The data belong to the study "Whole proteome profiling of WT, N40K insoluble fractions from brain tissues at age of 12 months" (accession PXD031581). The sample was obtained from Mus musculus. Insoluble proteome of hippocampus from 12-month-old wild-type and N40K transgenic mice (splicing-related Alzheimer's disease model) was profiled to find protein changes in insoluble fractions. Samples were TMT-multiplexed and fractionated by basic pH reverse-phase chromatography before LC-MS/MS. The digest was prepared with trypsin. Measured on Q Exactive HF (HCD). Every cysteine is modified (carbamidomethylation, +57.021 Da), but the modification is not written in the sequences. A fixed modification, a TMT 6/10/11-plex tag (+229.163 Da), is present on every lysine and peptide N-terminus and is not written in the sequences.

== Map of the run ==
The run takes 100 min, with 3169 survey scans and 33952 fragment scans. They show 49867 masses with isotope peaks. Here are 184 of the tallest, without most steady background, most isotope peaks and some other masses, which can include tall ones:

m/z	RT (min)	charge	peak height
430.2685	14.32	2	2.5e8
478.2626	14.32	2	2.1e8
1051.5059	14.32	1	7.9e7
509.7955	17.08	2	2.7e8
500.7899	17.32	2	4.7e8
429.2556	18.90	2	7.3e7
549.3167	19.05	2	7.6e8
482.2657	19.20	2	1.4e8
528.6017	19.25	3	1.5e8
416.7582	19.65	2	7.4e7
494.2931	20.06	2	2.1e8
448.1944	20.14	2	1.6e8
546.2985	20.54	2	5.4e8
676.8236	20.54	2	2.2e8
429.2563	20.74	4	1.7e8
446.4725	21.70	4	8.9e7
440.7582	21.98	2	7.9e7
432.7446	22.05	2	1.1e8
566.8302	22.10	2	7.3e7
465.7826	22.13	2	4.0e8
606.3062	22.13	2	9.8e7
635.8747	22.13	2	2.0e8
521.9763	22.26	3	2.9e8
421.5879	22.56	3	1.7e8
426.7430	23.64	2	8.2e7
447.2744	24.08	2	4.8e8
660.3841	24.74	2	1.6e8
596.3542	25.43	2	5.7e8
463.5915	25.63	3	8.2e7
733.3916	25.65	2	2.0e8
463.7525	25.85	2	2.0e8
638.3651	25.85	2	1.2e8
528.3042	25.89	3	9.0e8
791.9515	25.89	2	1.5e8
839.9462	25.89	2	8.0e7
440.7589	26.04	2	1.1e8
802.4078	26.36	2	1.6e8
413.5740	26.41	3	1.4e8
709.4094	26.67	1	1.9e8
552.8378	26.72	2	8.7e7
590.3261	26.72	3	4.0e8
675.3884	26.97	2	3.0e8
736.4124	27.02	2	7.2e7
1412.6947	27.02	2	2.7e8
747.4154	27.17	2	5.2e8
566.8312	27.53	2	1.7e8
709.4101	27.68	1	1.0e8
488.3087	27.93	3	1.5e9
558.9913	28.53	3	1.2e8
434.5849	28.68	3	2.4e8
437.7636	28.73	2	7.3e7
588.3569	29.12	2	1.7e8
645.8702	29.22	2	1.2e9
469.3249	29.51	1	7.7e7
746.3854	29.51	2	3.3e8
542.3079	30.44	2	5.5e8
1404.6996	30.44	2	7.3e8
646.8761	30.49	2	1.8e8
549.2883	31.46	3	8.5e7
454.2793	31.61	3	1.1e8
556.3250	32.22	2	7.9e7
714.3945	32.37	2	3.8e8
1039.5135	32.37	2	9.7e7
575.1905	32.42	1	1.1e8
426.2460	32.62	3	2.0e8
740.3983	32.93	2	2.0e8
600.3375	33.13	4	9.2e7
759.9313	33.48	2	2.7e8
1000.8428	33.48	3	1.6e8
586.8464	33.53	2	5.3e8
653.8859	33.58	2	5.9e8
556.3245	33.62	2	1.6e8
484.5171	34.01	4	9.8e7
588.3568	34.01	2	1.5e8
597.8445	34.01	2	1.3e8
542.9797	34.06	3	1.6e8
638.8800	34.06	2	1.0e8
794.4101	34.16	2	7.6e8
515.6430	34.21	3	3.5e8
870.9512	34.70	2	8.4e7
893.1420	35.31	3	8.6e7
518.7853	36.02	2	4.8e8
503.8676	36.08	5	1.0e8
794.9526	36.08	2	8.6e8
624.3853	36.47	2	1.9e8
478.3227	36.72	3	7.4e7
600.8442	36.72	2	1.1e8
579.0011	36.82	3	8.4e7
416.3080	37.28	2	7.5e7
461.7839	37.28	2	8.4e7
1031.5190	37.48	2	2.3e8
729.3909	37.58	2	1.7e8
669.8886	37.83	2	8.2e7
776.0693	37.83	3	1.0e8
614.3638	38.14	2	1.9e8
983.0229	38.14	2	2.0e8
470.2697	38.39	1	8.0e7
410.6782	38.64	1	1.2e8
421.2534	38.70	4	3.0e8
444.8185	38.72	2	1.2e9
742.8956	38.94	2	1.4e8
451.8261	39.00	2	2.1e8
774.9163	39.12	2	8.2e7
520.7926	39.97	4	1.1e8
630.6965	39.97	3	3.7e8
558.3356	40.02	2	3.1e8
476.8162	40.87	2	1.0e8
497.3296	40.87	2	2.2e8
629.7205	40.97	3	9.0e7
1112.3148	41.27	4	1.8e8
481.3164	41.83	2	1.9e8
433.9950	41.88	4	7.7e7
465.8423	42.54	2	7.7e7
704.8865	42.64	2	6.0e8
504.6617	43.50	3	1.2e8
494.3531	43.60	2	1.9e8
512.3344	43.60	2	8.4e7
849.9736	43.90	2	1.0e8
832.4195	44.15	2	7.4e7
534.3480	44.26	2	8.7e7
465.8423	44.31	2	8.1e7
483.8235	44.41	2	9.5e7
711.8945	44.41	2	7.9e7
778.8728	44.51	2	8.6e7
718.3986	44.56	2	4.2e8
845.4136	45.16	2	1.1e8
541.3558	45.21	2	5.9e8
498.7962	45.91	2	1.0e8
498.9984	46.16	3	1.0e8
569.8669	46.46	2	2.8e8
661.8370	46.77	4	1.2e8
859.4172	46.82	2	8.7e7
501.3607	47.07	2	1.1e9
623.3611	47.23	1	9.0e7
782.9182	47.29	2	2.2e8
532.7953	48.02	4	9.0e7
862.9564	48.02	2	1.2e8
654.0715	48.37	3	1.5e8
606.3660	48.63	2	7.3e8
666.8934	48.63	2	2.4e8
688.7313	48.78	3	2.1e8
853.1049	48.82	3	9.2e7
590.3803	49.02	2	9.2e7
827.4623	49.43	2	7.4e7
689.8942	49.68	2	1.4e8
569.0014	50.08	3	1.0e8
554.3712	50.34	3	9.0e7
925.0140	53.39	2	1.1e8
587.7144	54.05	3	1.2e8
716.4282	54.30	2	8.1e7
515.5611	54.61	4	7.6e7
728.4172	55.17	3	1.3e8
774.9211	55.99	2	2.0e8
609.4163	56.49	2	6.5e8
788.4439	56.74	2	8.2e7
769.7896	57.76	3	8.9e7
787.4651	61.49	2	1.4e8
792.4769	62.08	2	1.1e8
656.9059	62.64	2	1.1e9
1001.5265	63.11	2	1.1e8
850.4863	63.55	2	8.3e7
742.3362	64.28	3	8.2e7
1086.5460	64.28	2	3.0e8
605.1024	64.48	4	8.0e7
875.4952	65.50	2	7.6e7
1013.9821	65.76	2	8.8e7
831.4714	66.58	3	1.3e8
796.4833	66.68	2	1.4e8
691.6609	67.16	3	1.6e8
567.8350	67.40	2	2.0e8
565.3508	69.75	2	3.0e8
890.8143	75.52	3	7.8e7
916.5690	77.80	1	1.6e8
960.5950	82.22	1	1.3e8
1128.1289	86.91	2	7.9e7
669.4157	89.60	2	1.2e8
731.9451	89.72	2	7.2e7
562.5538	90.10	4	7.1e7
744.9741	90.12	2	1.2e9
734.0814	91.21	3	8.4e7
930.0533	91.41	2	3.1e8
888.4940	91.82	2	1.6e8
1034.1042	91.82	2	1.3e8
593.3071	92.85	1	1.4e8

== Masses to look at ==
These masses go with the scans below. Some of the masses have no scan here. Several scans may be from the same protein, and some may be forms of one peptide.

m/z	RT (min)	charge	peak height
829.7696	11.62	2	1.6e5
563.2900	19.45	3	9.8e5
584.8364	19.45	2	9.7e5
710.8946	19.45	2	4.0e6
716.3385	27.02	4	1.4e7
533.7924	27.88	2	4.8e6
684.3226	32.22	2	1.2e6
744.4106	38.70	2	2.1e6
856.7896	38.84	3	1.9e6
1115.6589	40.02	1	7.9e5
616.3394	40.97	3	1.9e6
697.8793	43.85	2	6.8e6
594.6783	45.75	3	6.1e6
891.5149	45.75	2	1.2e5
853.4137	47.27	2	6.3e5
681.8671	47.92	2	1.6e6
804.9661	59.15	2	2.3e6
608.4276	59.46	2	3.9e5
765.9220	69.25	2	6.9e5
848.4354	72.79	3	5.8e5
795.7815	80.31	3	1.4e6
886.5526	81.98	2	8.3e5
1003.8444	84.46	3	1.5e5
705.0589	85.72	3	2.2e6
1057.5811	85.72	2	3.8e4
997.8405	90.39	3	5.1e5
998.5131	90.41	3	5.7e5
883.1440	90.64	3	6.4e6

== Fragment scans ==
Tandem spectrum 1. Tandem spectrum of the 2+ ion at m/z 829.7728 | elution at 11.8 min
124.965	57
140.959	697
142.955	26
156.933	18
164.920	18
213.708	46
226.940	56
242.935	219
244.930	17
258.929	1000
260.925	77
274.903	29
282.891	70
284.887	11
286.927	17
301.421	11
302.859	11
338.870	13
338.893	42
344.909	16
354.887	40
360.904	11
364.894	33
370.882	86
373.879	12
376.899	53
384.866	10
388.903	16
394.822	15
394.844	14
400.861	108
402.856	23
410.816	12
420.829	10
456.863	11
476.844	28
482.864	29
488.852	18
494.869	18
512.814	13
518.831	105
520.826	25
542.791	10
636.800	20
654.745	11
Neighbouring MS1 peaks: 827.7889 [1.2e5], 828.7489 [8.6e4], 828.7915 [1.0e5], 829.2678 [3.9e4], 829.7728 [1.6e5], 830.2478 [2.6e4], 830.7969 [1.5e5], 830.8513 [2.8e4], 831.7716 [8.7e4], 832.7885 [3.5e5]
Rank 1: no reliable match

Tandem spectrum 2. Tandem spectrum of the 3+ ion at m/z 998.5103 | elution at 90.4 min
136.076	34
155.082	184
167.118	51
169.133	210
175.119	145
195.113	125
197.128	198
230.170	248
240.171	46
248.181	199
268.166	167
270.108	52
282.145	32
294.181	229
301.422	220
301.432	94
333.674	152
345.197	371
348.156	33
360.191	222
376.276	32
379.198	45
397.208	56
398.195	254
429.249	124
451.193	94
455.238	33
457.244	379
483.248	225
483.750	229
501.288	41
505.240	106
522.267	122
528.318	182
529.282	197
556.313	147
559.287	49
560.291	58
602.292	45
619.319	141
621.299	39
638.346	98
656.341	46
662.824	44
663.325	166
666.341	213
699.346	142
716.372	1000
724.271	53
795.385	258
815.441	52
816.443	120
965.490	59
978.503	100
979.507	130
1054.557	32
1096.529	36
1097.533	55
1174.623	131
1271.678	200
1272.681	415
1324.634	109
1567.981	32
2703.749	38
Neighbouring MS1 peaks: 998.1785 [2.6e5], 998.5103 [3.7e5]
Rank 1: DPSHELGMLDPGLEPPVYVPPPSYR selected as M+2 [near certain, 99%]
Identified fragments: 716.372 y6, 1272.681 y11 M+1, 457.244 int(PPVY), 345.197 b1, 795.385 b5, 398.195 b5^2+, 230.170 tag ion, 483.750 b7^2+ M+1, 294.181 int(PPV), 483.248 b7^2+, 360.191 int(PVY), 666.341 b4, 169.133 int(PV-CO), 1271.678 y11, 197.128 int(PV), 529.282 b3, 155.082 int(PG), 268.166 int(PGL), 663.325 b10^2+ M+1, 333.674 b4^2+, 556.313 int(PPVYV), 175.119 y1, 699.346 y6-NH3, 619.319 y5, 1174.623 y10, 979.507 y8 M+1, 195.113 int(PP), 522.267 y4, 816.443 y7 M+1, 1324.634 b10, 505.240 y4-NH3, 978.503 y8, 638.346 a4, 451.193 int(PSHE), 965.490 b7, 397.208 int(PGLE), 1097.533 b8 M+1, 815.441 y7, 270.108 int(DPG), 167.118 int(PP-CO), 602.292 y5-NH3, 379.198 int(PPPS), 662.824 b10^2+, 501.288 a3, 621.299 int(PSHELG), 1096.529 b8, 136.076 imm(Y), 348.156 int(PSY), 282.145 int(PPS)

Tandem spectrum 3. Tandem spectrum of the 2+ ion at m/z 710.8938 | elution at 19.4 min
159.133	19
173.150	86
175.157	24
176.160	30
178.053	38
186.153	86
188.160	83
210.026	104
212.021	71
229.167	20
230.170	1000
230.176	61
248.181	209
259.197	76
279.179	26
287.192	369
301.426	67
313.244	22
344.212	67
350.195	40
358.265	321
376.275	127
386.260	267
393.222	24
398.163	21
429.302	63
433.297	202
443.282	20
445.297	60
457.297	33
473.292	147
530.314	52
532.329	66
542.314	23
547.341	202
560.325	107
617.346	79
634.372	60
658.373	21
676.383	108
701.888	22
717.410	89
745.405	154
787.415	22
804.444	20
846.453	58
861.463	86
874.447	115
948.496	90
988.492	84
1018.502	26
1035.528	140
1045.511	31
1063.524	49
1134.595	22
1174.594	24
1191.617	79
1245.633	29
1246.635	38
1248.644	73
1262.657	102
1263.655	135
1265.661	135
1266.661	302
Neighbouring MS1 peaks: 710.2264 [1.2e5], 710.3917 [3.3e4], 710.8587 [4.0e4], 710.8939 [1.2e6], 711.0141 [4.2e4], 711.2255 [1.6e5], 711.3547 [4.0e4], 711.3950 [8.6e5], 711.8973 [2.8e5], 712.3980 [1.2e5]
Rank 1: GVSSGQENGK [near certain, 99%]
Identified fragments: 230.170 tag ion, 287.192 b1, 358.265 a2, 386.260 b2, 547.341 y3, 433.297 y2, 745.405 b6, 473.292 b3, 1035.528 y8, 376.275 y1, 874.447 b7, 676.383 y4, 560.325 b4, 948.496 y7, 717.410 a6, 861.463 y6, 988.492 b8, 617.346 b5, 259.197 a1, 532.329 a4, 445.297 a3, 846.453 a7, 530.314 y3-NH3, 1045.511 b9, 1018.502 y8-NH3, 542.314 b4-H2O, 787.415 y5-NH3, 1134.595 y9, 701.888 precursor-H2O^2+, 658.373 y4-H2O, 804.444 y5

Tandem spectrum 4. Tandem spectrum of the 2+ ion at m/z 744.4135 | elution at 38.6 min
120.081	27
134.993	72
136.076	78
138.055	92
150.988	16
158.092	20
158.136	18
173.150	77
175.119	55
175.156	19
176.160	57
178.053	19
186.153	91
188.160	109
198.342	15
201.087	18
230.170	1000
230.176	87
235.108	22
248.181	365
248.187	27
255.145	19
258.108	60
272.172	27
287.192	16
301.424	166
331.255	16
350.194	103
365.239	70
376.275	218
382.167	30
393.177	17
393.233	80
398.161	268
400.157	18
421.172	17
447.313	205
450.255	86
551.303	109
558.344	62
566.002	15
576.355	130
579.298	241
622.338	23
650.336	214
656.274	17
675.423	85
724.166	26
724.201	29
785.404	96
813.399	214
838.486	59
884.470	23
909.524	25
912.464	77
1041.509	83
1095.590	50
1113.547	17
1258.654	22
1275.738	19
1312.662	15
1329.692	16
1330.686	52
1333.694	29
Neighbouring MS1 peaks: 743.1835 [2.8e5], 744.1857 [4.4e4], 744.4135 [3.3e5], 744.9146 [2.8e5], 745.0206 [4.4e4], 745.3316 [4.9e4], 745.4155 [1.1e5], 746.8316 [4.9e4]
Rank 1: YGEAYVEAK [near certain, 99%]
Identified fragments: 230.170 tag ion, 579.298 b3, 376.275 y1, 813.399 b5, 650.336 b4, 447.313 y2, 576.355 y3, 551.303 a3, 785.404 a5, 450.255 b2, 675.423 y4, 1041.509 b7, 393.233 b1, 136.076 imm(Y), 912.464 b6, 365.239 a1, 558.344 y3-H2O, 258.108 int(GEA), 838.486 y5, 1095.590 y8, 909.524 y6, 622.338 a4, 884.470 a6, 421.172 int(GEAY)

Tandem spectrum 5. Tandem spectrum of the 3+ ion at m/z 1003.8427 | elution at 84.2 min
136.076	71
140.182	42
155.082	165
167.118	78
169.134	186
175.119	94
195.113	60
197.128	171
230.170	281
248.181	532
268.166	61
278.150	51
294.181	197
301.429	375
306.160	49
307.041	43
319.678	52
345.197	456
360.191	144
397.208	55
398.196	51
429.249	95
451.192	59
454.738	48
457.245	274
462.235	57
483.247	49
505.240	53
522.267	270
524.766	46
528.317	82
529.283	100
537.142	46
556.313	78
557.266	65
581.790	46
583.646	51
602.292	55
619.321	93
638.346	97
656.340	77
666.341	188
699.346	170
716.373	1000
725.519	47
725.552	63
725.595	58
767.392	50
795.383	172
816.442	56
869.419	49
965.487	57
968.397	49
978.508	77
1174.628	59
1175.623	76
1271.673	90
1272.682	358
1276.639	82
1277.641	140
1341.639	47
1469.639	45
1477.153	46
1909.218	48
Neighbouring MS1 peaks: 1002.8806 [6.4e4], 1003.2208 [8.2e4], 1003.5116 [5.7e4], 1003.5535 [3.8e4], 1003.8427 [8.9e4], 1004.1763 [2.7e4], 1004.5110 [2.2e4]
Rank 1: DPSHELGMLDP(ox)GLEPPVYVPPPSYR selected as M+2 [likely, 80%] or DPSHELGM(ox)LDPGLEPPVYVPPPSYR selected as M+2 [long shot, 15%]
Positional isomers that this scan does not fully resolve.
Identified fragments (first sequence): 716.373 y6, 345.197 b1, 1272.682 y11 M+1, 230.170 tag ion, 457.245 int(PPVY), 522.267 y4, 294.181 int(PPV), 666.341 b4, 795.383 b5, 699.346 y6-NH3, 360.191 int(PVY), 529.283 b3, 638.346 a4, 175.119 y1, 619.321 y5, 1271.673 y11, 556.313 int(PPVYV), 978.508 y8, 1175.623 y10 M+1, 136.076 imm(Y), 451.192 int(PSHE), 1174.628 y10, 965.487 b7, 602.292 y5-NH3, 397.208 int(GLEP), 505.240 y4-NH3, 398.196 b5^2+, 767.392 a5, 483.247 b7^2+, 454.738 b6^2+

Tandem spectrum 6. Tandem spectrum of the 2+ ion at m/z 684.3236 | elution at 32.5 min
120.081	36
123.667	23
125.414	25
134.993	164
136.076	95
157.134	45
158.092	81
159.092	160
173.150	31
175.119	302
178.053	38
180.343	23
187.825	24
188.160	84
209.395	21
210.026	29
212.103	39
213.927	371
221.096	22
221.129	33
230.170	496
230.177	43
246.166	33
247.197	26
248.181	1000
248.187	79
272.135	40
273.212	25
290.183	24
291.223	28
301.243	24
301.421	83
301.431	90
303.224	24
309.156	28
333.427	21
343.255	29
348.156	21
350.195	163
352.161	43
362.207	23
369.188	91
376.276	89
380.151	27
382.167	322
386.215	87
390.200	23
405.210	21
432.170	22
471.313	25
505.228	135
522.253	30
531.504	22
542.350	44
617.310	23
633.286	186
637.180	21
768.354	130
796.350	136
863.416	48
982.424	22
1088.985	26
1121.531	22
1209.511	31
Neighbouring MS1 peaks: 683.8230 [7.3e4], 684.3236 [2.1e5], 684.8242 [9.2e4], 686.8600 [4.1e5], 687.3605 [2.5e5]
Rank 1: CDQYWPNR [near certain, 99%]
Identified fragments: 230.170 tag ion, 175.119 y1, 633.286 b3, 159.092 imm(W), 796.350 b4, 505.228 b2, 768.354 a4, 136.076 imm(Y), 369.188 y3-NH3, 386.215 y3, 158.092 y1-NH3, 863.416 y6, 272.135 y2-NH3, 390.200 b1, 362.207 a1, 982.424 b5

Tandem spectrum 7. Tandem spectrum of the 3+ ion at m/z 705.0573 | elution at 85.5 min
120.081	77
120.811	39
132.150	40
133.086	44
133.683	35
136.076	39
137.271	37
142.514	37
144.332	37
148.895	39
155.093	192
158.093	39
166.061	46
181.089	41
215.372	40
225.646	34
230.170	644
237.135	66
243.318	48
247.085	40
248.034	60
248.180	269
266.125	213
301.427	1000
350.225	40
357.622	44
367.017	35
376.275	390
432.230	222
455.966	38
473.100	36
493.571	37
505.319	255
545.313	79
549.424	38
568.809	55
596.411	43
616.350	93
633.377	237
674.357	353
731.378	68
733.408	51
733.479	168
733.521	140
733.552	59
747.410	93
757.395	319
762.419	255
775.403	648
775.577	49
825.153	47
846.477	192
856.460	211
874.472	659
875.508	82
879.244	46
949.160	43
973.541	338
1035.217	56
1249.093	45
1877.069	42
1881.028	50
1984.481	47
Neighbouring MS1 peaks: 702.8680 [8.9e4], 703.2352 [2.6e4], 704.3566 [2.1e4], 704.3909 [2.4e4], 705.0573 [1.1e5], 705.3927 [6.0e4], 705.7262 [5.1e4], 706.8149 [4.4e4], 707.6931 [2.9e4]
Rank 1: SDLETVVHQLEQEK [near certain, 99%]
Identified fragments: 874.472 b6, 775.403 b5, 230.170 tag ion, 376.275 y1, 674.357 b4, 973.541 b7, 757.395 b5-H2O, 505.319 y2, 762.419 y4, 633.377 y3, 432.230 b2, 266.125 int(HQ), 856.460 b6-H2O, 846.477 a6, 616.350 y3-NH3, 747.410 a5, 875.508 y5, 545.313 b3, 237.135 int(VH)

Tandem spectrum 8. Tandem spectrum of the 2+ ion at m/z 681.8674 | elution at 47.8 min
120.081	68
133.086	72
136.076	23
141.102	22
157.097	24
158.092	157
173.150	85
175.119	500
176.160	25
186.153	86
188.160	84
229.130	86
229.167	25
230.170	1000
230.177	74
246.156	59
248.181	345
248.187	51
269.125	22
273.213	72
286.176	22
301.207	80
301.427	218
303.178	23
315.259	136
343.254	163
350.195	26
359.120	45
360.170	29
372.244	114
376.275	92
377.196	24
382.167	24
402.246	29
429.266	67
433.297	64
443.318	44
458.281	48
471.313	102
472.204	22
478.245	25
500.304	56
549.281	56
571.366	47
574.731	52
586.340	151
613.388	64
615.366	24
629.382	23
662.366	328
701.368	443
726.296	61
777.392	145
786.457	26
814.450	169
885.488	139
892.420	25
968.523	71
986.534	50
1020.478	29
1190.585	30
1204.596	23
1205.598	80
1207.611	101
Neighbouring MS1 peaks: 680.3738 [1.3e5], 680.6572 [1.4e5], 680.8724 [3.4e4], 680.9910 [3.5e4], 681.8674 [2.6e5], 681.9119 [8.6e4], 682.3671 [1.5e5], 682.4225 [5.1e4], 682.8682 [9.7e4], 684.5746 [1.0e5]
Rank 1: LQDDLATMAR [near certain, 99%]
Identified fragments: 230.170 tag ion, 175.119 y1, 701.368 b4, 662.366 y6, 814.450 b5, 343.254 b1, 158.092 y1-NH3, 586.340 b3, 777.392 y7, 885.488 b6, 315.259 a1, 471.313 b2, 229.130 y2-NH3, 968.523 b7-H2O, 246.156 y2, 549.281 y5, 986.534 b7, 359.120 int(QDD), 443.318 a2, 360.170 y3-NH3, 1020.478 y9, 786.457 a5, 892.420 y8, 478.245 y4, 377.196 y3, 286.176 int(LAT), 472.204 int(QDDL)

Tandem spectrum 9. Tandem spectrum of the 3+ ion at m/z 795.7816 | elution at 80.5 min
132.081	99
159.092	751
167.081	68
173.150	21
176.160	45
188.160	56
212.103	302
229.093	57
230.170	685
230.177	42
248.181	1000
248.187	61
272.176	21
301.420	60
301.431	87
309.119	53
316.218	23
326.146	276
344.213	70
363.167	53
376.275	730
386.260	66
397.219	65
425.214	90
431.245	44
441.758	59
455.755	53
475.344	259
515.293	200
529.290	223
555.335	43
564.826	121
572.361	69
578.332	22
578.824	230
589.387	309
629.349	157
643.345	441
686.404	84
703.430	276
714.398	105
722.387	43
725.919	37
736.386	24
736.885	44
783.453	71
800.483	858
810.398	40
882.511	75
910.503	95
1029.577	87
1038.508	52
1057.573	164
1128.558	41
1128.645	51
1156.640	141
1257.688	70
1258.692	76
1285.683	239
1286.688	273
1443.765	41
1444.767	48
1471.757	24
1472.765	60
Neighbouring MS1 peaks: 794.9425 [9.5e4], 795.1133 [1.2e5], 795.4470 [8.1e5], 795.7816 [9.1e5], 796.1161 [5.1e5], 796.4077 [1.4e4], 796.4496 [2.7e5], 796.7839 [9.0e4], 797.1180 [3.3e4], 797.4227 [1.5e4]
Rank 1: no peptide assigned

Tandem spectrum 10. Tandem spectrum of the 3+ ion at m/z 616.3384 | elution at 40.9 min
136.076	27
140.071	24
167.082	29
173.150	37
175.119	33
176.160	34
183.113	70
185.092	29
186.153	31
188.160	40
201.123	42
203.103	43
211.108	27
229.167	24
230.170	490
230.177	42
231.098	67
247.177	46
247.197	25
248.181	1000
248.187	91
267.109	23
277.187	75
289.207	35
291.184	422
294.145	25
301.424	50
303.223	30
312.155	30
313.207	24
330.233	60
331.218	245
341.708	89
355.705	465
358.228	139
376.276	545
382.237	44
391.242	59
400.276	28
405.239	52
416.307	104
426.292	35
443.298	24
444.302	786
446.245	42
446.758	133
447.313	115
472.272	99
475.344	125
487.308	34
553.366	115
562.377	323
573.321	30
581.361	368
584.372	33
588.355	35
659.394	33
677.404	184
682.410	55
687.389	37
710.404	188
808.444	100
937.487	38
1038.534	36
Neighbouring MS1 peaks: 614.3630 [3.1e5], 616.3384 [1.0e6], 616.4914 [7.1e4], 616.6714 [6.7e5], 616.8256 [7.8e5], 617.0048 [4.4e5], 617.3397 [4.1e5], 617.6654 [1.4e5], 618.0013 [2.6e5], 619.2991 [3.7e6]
Rank 1: TIHEVTEMDSVK [near certain, 99%]
Identified fragments: 444.302 b2, 376.276 y1, 230.170 tag ion, 355.705 b4^2+, 291.184 b3^2+, 581.361 b3, 562.377 y3, 331.218 b1, 710.404 b4, 677.404 y4, 446.758 b6-H2O^2+, 475.344 y2, 553.366 a3, 416.307 a2, 808.444 y5, 183.113 int(VT-H2O), 231.098 int(TE), 682.410 a4, 405.239 b5^2+, 203.103 int(TE-CO), 201.123 int(VT), 937.487 y6, 1038.534 y7, 426.292 b2-H2O, 659.394 y4-H2O, 303.223 a1, 267.109 int(HE)

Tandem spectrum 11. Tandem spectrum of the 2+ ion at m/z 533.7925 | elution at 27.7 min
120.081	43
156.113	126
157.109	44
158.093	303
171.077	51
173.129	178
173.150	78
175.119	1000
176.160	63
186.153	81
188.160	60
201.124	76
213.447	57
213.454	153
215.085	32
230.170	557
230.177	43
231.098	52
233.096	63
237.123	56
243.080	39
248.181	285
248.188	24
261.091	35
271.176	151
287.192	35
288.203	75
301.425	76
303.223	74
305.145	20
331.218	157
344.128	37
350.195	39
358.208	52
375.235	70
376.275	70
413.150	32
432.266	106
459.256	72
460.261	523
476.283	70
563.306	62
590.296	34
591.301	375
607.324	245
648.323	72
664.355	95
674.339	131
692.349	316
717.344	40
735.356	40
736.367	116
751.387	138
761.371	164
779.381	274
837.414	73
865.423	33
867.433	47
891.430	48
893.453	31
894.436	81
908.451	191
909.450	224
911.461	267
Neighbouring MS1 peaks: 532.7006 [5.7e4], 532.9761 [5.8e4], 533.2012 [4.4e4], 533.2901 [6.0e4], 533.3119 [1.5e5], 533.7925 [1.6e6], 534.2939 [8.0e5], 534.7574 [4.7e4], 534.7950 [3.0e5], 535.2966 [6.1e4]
Rank 1: TEMTSLR [near certain, 99%]
Identified fragments: 175.119 y1, 230.170 tag ion, 460.261 b2, 591.301 b3, 692.349 b4, 158.093 y1-NH3, 779.381 b5, 607.324 y5, 173.129 int(SL-CO), 761.371 b5-H2O, 331.218 b1, 271.176 y2-NH3, 751.387 a5, 674.339 b4-H2O, 736.367 y6, 432.266 a2, 664.355 a4, 201.124 int(SL), 288.203 y2, 303.223 a1, 459.256 y4-NH3, 375.235 y3, 476.283 y4, 233.096 int(MT), 563.306 a3, 358.208 y3-NH3, 157.109 y1-H2O, 243.080 int(EM-H2O), 261.091 int(EM), 590.296 y5-NH3, 215.085 int(MT-H2O)

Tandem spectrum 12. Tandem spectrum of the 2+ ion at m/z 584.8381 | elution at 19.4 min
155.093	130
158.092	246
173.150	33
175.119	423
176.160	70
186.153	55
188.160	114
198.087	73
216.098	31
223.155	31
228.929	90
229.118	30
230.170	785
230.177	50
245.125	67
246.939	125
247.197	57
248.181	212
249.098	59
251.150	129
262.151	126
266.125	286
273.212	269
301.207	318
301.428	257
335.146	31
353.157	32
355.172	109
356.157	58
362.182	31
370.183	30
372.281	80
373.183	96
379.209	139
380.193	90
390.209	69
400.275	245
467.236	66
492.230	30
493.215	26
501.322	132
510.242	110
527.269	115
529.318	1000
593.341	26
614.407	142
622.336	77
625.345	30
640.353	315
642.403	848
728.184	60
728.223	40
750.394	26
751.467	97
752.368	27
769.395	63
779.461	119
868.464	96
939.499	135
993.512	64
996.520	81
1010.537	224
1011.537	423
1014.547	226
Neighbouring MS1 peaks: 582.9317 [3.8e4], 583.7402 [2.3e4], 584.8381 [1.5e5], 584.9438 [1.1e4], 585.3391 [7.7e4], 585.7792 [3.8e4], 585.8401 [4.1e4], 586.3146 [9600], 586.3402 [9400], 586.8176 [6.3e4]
Rank 1: AVELHQSR [near certain, 99%]
Identified fragments: 529.318 b3, 642.403 b4, 230.170 tag ion, 175.119 y1, 301.207 b1, 640.353 y5, 266.125 int(HQ), 273.212 a1, 158.092 y1-NH3, 400.275 b2, 614.407 a4, 379.209 int(LHQ), 501.322 a3, 251.150 int(LH), 262.151 y2, 779.461 b5, 527.269 y4, 510.242 y4-NH3, 751.467 a5, 868.464 y7, 373.183 y3-NH3, 380.193 int(ELH), 372.281 a2, 622.336 y5-H2O, 198.087 int(QS-H2O), 390.209 y3, 245.125 y2-NH3, 769.395 y6, 353.157 int(HQS), 223.155 int(LH-CO), 216.098 int(QS), 362.182 int(ELH-H2O), 335.146 int(HQS-H2O), 229.118 int(VE), 752.368 y6-NH3

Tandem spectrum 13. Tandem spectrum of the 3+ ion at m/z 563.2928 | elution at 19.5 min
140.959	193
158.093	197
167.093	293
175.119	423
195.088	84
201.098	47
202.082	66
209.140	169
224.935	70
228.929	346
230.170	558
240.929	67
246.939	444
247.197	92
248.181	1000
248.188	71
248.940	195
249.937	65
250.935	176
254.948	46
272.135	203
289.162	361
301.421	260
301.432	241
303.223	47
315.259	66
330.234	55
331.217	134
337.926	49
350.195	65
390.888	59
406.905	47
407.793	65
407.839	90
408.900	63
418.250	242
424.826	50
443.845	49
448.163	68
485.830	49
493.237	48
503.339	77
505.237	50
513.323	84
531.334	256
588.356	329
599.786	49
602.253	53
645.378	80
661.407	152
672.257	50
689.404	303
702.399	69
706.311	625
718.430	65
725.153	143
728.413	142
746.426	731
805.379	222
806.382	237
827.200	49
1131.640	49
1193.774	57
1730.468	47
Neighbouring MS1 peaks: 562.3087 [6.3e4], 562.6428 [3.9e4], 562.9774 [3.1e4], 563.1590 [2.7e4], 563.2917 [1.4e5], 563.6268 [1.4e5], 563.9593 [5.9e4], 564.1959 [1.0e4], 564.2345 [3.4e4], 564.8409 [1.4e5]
Rank 1: TSLGTGHVSNSENR [near certain, 99%]
Identified fragments: 746.426 b6, 706.311 y6, 230.170 tag ion, 175.119 y1, 289.162 y2, 588.356 b4, 689.404 b5, 167.093 int(GH-CO), 531.334 b3, 418.250 b2, 805.379 y7, 272.135 y2-NH3, 158.093 y1-NH3, 661.407 a5, 728.413 b6-H2O, 331.217 b1, 195.088 int(GH), 513.323 b3-H2O, 503.339 a3, 202.082 int(SN), 718.430 a6, 602.253 y5-NH3, 505.237 y4, 303.223 a1

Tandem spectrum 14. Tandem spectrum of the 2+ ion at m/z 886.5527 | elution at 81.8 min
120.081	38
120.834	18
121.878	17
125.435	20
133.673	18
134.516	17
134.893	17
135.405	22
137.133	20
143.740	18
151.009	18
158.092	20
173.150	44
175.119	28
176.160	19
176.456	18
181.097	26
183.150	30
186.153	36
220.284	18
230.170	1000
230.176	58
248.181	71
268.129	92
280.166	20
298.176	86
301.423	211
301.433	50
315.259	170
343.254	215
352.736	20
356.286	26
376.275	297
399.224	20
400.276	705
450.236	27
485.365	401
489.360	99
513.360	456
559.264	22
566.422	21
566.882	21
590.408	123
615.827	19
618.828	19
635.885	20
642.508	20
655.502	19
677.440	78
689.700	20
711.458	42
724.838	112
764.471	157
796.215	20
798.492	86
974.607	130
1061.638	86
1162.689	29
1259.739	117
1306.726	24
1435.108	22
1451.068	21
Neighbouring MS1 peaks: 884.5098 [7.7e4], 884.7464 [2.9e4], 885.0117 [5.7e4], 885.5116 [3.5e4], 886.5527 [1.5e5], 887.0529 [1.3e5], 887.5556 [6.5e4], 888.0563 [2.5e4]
Rank 1: LGLPTSPLSSTLK [near certain, 99%]
Identified fragments: 230.170 tag ion, 400.276 b2, 513.360 b3, 485.365 a3, 376.275 y1, 343.254 b1, 315.259 a1, 764.471 y5, 974.607 y7, 590.408 y3, 1259.739 y10, 489.360 y2, 798.492 b6, 1061.638 y8, 298.176 int(SPL), 677.440 y4, 711.458 b5, 1162.689 y9, 280.166 int(SPL-H2O), 399.224 int(LPTS)

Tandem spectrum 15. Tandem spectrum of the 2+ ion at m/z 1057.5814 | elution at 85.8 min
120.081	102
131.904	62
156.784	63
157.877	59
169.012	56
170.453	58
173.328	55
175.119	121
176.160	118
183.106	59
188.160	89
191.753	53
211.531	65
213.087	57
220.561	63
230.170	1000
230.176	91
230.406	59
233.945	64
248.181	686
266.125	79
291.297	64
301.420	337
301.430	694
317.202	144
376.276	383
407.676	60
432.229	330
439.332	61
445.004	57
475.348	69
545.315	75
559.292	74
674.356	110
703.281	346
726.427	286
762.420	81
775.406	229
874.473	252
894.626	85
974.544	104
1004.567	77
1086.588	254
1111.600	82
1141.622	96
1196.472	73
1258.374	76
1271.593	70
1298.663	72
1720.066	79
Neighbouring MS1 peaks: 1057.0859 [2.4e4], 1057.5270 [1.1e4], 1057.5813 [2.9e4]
Rank 1: SDLETVVHQLEQEK selected as M+1 [very likely, 85%] or SDLETVVHQ(deam)LEQEK [long shot, 10%]
Deamidation and a 13C precursor both add about 1 Da.
Identified fragments (first sequence): 230.170 tag ion, 376.276 y1, 432.229 b2, 874.473 b6, 775.406 b5, 317.202 b1, 674.356 b4, 762.420 y4, 545.315 b3

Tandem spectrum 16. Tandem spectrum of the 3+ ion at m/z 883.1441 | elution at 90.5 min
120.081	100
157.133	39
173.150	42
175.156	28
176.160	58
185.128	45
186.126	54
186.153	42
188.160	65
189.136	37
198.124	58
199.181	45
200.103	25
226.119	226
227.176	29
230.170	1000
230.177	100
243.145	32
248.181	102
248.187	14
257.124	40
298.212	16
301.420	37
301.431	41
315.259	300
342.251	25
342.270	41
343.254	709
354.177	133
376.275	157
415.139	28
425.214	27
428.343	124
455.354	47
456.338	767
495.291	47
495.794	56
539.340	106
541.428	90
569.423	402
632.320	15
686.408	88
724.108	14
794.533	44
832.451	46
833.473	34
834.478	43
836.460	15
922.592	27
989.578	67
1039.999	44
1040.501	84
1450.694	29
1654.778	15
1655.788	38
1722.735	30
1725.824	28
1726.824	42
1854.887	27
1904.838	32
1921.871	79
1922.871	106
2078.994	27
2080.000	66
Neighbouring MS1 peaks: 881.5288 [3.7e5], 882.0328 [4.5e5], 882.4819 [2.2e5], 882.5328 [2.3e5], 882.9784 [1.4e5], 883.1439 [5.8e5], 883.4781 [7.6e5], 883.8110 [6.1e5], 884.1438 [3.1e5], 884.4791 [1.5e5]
Rank 1: LLLPQQAGFGECDRFFYK [near certain, 99%]
Identified fragments: 230.170 tag ion, 456.338 b2, 343.254 b1, 569.423 b3, 315.259 a1, 226.119 int(PQ), 376.275 y1, 354.177 int(PQQ), 428.343 a2, 539.340 y2, 120.081 imm(F), 541.428 a3, 686.408 y3, 1040.501 y15^2+ M+1, 989.578 y5, 2080.000 y15 M+1, 198.124 int(PQ-CO), 495.794 y5^2+ M+1, 495.291 y5^2+, 199.181 int(LL-CO), 1039.999 y15^2+, 794.533 b5, 1726.824 y12 M+1, 257.124 int(QQ), 833.473 y4, 227.176 int(LL), 1450.694 y9, 1725.824 y12, 425.214 int(PQQA), 2078.994 y15, 922.592 b6, 200.103 int(QA), 1654.778 y11

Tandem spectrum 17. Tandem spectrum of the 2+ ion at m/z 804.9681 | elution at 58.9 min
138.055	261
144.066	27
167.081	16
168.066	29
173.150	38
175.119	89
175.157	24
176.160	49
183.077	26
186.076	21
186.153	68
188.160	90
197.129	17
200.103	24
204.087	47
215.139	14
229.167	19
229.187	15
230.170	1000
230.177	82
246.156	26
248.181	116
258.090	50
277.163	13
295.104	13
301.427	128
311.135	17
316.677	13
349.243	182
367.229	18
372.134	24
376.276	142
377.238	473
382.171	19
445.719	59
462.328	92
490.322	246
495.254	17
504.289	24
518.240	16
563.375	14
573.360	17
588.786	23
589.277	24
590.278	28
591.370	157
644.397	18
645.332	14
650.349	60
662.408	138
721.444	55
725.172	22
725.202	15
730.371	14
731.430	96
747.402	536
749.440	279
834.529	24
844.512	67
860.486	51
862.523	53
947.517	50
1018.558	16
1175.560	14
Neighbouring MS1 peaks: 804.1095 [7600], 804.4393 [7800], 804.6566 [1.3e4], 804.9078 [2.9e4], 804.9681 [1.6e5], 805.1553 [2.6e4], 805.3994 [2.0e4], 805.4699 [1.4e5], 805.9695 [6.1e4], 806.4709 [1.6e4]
Rank 1: FITASLPCNK [near certain, 99%]
Identified fragments: 230.170 tag ion, 747.402 y4, 377.238 b1, 749.440 b5, 490.322 b2, 349.243 a1, 591.370 b3, 376.276 y1, 662.408 b4, 731.430 b5-H2O, 462.328 a2, 844.512 b6-H2O, 650.349 y3, 721.444 a5, 862.523 b6, 860.486 y5, 258.090 int(PC), 947.517 y6, 372.134 int(PCN), 834.529 a6, 644.397 b4-H2O, 197.129 int(IT-H2O), 573.360 b3-H2O, 1018.558 y7, 563.375 a3, 730.371 y4-NH3, 215.139 int(IT)

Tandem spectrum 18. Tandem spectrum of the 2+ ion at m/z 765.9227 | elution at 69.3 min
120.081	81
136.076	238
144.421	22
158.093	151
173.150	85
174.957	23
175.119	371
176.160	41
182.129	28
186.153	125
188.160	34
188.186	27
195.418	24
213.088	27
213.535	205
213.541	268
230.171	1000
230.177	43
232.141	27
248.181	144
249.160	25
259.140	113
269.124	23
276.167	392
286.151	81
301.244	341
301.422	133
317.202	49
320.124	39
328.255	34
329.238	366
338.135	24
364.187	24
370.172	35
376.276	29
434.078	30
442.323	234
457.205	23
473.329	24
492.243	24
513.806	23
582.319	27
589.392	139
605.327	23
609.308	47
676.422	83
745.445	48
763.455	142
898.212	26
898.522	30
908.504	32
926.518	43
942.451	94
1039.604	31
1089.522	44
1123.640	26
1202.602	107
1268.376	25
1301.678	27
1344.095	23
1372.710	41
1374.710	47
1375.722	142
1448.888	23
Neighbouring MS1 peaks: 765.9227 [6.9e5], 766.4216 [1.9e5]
Rank 1: VLFSSYLSETR [near certain, 99%]
Identified fragments: 230.171 tag ion, 276.167 y2, 175.119 y1, 329.238 b1, 301.244 a1, 136.076 imm(Y), 442.323 b2, 158.093 y1-NH3, 763.455 b5, 589.392 b3, 259.140 y2-NH3, 1202.602 y10, 942.451 y8, 676.422 b4, 120.081 imm(F), 745.445 b5-H2O, 1089.522 y9, 926.518 b6, 320.124 int(SSY-H2O), 908.504 b6-H2O, 1039.604 b7, 898.522 a6, 492.243 y4, 338.135 int(SSY), 364.187 int(SYL), 605.327 y5

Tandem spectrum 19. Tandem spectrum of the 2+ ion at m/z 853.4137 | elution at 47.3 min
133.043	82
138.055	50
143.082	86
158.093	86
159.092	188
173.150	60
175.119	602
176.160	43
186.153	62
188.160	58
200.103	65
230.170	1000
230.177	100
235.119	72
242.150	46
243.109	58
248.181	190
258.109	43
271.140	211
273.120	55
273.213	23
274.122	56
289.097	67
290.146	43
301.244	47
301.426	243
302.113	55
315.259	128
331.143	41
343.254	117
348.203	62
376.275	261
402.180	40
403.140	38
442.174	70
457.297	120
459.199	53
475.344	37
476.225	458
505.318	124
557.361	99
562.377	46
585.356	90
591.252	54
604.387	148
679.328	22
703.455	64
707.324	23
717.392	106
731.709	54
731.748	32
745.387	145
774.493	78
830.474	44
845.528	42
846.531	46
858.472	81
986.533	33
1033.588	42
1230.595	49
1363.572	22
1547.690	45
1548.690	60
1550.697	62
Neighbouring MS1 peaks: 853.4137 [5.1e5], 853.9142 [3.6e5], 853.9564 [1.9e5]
Rank 1: LNQCLQEDWDR [near certain, 99%]
Identified fragments: 230.170 tag ion, 175.119 y1, 476.225 y3, 159.092 imm(W), 745.387 b4, 315.259 a1, 457.297 b2, 343.254 b1, 717.392 a4, 557.361 a3, 585.356 b3, 158.093 y1-NH3, 133.043 imm(C(cam)), 858.472 b5, 273.120 y2-NH3, 591.252 y4, 459.199 y3-NH3, 1230.595 b8, 830.474 a5, 290.146 y2, 402.180 int(QCL), 403.140 int(NQC), 986.533 b6, 1363.572 y10

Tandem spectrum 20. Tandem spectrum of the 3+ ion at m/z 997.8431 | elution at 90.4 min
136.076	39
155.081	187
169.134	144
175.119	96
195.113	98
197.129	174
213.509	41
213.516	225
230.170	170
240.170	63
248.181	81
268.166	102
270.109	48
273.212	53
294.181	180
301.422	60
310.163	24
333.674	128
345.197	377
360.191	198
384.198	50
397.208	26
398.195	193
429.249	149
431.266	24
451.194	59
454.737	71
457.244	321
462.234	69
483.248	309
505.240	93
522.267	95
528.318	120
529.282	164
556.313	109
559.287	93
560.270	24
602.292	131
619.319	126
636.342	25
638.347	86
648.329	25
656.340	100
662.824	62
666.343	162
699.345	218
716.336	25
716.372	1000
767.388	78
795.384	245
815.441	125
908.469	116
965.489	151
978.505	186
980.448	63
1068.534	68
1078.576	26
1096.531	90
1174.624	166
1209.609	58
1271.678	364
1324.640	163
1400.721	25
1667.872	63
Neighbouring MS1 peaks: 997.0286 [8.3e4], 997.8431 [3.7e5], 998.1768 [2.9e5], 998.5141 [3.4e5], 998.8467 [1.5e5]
Rank 1: DPSHELGMLDPGLEPPVYVPPPSYR [near certain, 99%]
Identified fragments: 716.372 y6, 345.197 b1, 1271.678 y11, 457.244 int(PPVY), 483.248 b7^2+, 795.384 b5, 699.345 y6-NH3, 360.191 int(PVY), 398.195 b5^2+, 155.081 int(PG), 978.505 y8, 294.181 int(PPV), 197.129 int(PV), 230.170 tag ion, 1174.624 y10, 529.282 b3, 1324.640 b10, 666.343 b4, 965.489 b7, 169.134 int(PV-CO), 602.292 y5-NH3, 333.674 b4^2+, 619.319 y5, 815.441 y7, 908.469 b6, 556.313 int(PPVYV), 268.166 int(PGL), 195.113 int(PP), 175.119 y1, 522.267 y4, 505.240 y4-NH3, 1096.531 b8, 638.347 a4, 767.388 a5, 454.737 b6^2+, 1068.534 a8, 1667.872 y15, 662.824 b10^2+, 451.194 int(PSHE), 1209.609 b9, 270.109 int(DPG), 136.076 imm(Y), 397.208 int(PGLE), 636.342 y11^2+, 1400.721 y12, 648.329 b4-H2O, 310.163 y5^2+

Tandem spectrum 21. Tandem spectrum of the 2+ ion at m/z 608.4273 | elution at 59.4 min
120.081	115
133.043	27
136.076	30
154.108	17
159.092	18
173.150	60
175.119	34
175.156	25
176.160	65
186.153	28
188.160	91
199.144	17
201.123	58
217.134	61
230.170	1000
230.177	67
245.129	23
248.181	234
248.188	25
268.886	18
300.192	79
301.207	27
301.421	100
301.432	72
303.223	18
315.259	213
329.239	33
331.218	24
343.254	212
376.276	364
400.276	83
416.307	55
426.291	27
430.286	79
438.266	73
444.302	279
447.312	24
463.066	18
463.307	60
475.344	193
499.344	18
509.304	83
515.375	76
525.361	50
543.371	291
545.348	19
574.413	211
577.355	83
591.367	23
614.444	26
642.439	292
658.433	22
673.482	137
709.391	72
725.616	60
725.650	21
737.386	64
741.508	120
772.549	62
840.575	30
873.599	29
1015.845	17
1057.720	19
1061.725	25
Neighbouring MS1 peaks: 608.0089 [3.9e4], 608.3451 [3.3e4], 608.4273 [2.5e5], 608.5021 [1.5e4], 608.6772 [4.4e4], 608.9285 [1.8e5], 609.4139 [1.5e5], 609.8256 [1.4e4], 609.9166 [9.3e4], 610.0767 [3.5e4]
Rank 1: LTVVVVK [near certain, 99%]
Identified fragments: 230.170 tag ion, 376.276 y1, 642.439 b4, 543.371 b3, 444.302 b2, 315.259 a1, 343.254 b1, 574.413 y3, 475.344 y2, 673.482 y4, 741.508 b5, 300.192 int(TVV), 515.375 a3, 772.549 y5, 201.123 int(TV), 416.307 a2, 525.361 b3-H2O, 840.575 b6, 873.599 y6, 426.291 b2-H2O, 614.444 a4, 199.144 int(VV)

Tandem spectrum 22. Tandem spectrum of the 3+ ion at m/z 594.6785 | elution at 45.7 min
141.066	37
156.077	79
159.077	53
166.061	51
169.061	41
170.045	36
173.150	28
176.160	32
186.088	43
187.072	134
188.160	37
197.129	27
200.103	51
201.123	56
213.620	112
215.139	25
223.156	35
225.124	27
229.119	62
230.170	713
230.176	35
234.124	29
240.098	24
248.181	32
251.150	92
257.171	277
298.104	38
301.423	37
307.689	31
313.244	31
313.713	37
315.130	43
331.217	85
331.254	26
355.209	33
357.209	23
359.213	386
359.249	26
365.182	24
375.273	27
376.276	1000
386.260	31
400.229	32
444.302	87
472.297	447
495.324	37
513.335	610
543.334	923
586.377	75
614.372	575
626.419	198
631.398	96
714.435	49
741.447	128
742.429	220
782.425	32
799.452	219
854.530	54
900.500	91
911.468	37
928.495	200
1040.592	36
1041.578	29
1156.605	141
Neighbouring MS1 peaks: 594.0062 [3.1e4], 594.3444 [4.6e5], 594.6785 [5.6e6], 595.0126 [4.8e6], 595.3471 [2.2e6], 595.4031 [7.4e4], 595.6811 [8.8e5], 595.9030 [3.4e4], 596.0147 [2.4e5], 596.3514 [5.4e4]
Rank 1: ELAAQGELDLHK [near certain, 99%]
Identified fragments: 376.276 y1, 543.334 b3, 230.170 tag ion, 513.335 y2, 614.372 b4, 472.297 b2, 359.213 b1, 257.171 y2^2+, 742.429 b5, 799.452 b6, 928.495 b7, 626.419 y3, 1156.605 b9, 187.072 int(GE), 741.447 y4, 251.150 int(LH), 900.500 a7, 444.302 a2, 331.217 a1, 586.377 a4, 229.119 int(LD), 201.123 int(LD-CO), 854.530 y5, 159.077 int(GE-CO), 200.103 int(AQ), 714.435 a5, 186.088 int(QG), 315.130 int(QGE), 169.061 int(GE-H2O), 313.713 y3^2+, 911.468 b7-NH3, 495.324 y2-H2O, 1040.592 y7, 223.156 int(LH-CO), 782.425 b6-NH3, 1041.578 b8, 359.249 y1-NH3

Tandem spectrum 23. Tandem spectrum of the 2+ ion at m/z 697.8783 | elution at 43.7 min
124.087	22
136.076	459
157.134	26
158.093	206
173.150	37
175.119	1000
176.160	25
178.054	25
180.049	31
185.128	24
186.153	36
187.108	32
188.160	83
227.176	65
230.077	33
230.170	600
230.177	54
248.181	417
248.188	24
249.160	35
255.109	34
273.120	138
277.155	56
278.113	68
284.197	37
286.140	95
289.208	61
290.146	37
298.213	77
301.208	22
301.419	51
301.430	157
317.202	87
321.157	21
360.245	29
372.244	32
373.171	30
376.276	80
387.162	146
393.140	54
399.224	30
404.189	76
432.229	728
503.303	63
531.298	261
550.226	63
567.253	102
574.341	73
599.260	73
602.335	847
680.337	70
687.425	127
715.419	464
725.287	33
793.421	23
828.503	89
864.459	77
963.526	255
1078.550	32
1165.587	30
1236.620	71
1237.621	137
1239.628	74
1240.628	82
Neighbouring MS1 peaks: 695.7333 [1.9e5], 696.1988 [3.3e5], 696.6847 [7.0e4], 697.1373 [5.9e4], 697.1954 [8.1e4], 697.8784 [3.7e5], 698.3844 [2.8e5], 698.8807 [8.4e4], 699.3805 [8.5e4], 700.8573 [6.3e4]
Rank 1: SDVAILYNDR [near certain, 99%]
Identified fragments: 175.119 y1, 602.335 b4, 432.229 b2, 230.170 tag ion, 715.419 b5, 136.076 imm(Y), 531.298 b3, 963.526 y8, 158.093 y1-NH3, 387.162 y3-NH3, 273.120 y2-NH3, 687.425 a5, 567.253 y4, 286.140 int(DVA), 828.503 b6, 317.202 b1, 864.459 y7, 298.213 int(AIL), 404.189 y3, 574.341 a4, 680.337 y5, 278.113 int(YN), 227.176 int(IL), 503.303 a3, 550.226 y4-NH3, 289.208 a1, 277.155 int(LY), 393.140 int(YND), 290.146 y2, 284.197 int(VAI), 249.160 int(LY-CO), 230.077 int(ND), 1078.550 y9, 399.224 int(DVAI), 157.134 int(AI-CO), 185.128 int(AI), 793.421 y6

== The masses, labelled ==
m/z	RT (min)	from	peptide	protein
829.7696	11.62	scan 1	no label	-
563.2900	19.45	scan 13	TSLGTGHVSNSENR	Jcad
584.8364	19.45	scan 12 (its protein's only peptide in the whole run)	AVELHQSR	Fam120c (rests on one peptide)
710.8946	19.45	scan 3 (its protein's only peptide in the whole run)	GVSSGQENGK	Cadm4 (rests on one peptide)
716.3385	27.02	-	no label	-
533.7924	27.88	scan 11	TEMTSLR	Cep135
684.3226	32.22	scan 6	CDQYWPNR	Ptprs
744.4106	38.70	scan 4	YGEAYVEAK	Syt12
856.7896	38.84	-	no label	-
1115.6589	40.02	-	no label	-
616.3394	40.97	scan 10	TIHEVTEMDSVK	Eppk1
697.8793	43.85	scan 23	SDVAILYNDR	Pde1a
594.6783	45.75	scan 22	ELAAQGELDLHK	Pde1a
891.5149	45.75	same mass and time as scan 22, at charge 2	ELAAQGELDLHK	Pde1a
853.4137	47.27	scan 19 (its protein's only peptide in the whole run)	LNQCLQEDWDR	Ccdc81 (rests on one peptide)
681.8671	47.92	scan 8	LQDDLATMAR	Cep135
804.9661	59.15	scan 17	FITASLPCNK	Ptprs
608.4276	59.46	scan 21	LTVVVVK	Syt12
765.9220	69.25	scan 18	VLFSSYLSETR	Eppk1
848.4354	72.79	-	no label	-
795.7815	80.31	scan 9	no label	-
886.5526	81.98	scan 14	LGLPTSPLSSTLK	Cep135
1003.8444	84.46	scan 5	DPSHELGMLDP(ox)GLEPPVYVPPPSYR selected as M+2 (site uncertain)	Jcad
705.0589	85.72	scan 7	SDLETVVHQLEQEK	Cep135
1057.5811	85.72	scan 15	SDLETVVHQLEQEK selected as M+1	Cep135
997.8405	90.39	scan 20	DPSHELGMLDPGLEPPVYVPPPSYR	Jcad
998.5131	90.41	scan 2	DPSHELGMLDPGLEPPVYVPPPSYR selected as M+2	Jcad
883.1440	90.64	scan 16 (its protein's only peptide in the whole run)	LLLPQQAGFGECDRFFYK	Endod1 (rests on one peptide)

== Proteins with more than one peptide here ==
- Scans 2, 5, 13 and 20: 2 peptides of Junctional cadherin 5-associated protein (Jcad, Q5DTX6). These scans cover residues 59-72 and 326-350 of its 1320 residues.
- Scans 4 and 21: 2 peptides of Synaptotagmin-12 (Syt12, Q920N7). These scans cover residues 66-74 and 300-306 of its 421 residues.
- Scans 6 and 17: 2 peptides of Receptor-type tyrosine-protein phosphatase S (Ptprs, B0V2N1). These scans cover residues 1460-1467 and 1656-1665 of its 1907 residues.
- Scans 7, 8, 11, 14 and 15: 4 peptides of Centrosomal protein of 135 kDa (Cep135, Q6P5D4). These scans cover residues 390-403, 664-670, 823-832 and 1117-1129 of its 1140 residues.
- Scans 10 and 18: 2 peptides of Epiplakin (Eppk1, Q8R0W0). These scans cover residues 2649-2659 and 2729-2740 of its 6548 residues.
- Scans 22 and 23: 2 peptides of Dual specificity calcium/calmodulin-dependent 3',5'-cyclic nucleotide phosphodiesterase 1A (Pde1a, Q61481). These scans cover residues 276-285 and 517-528 of its 545 residues.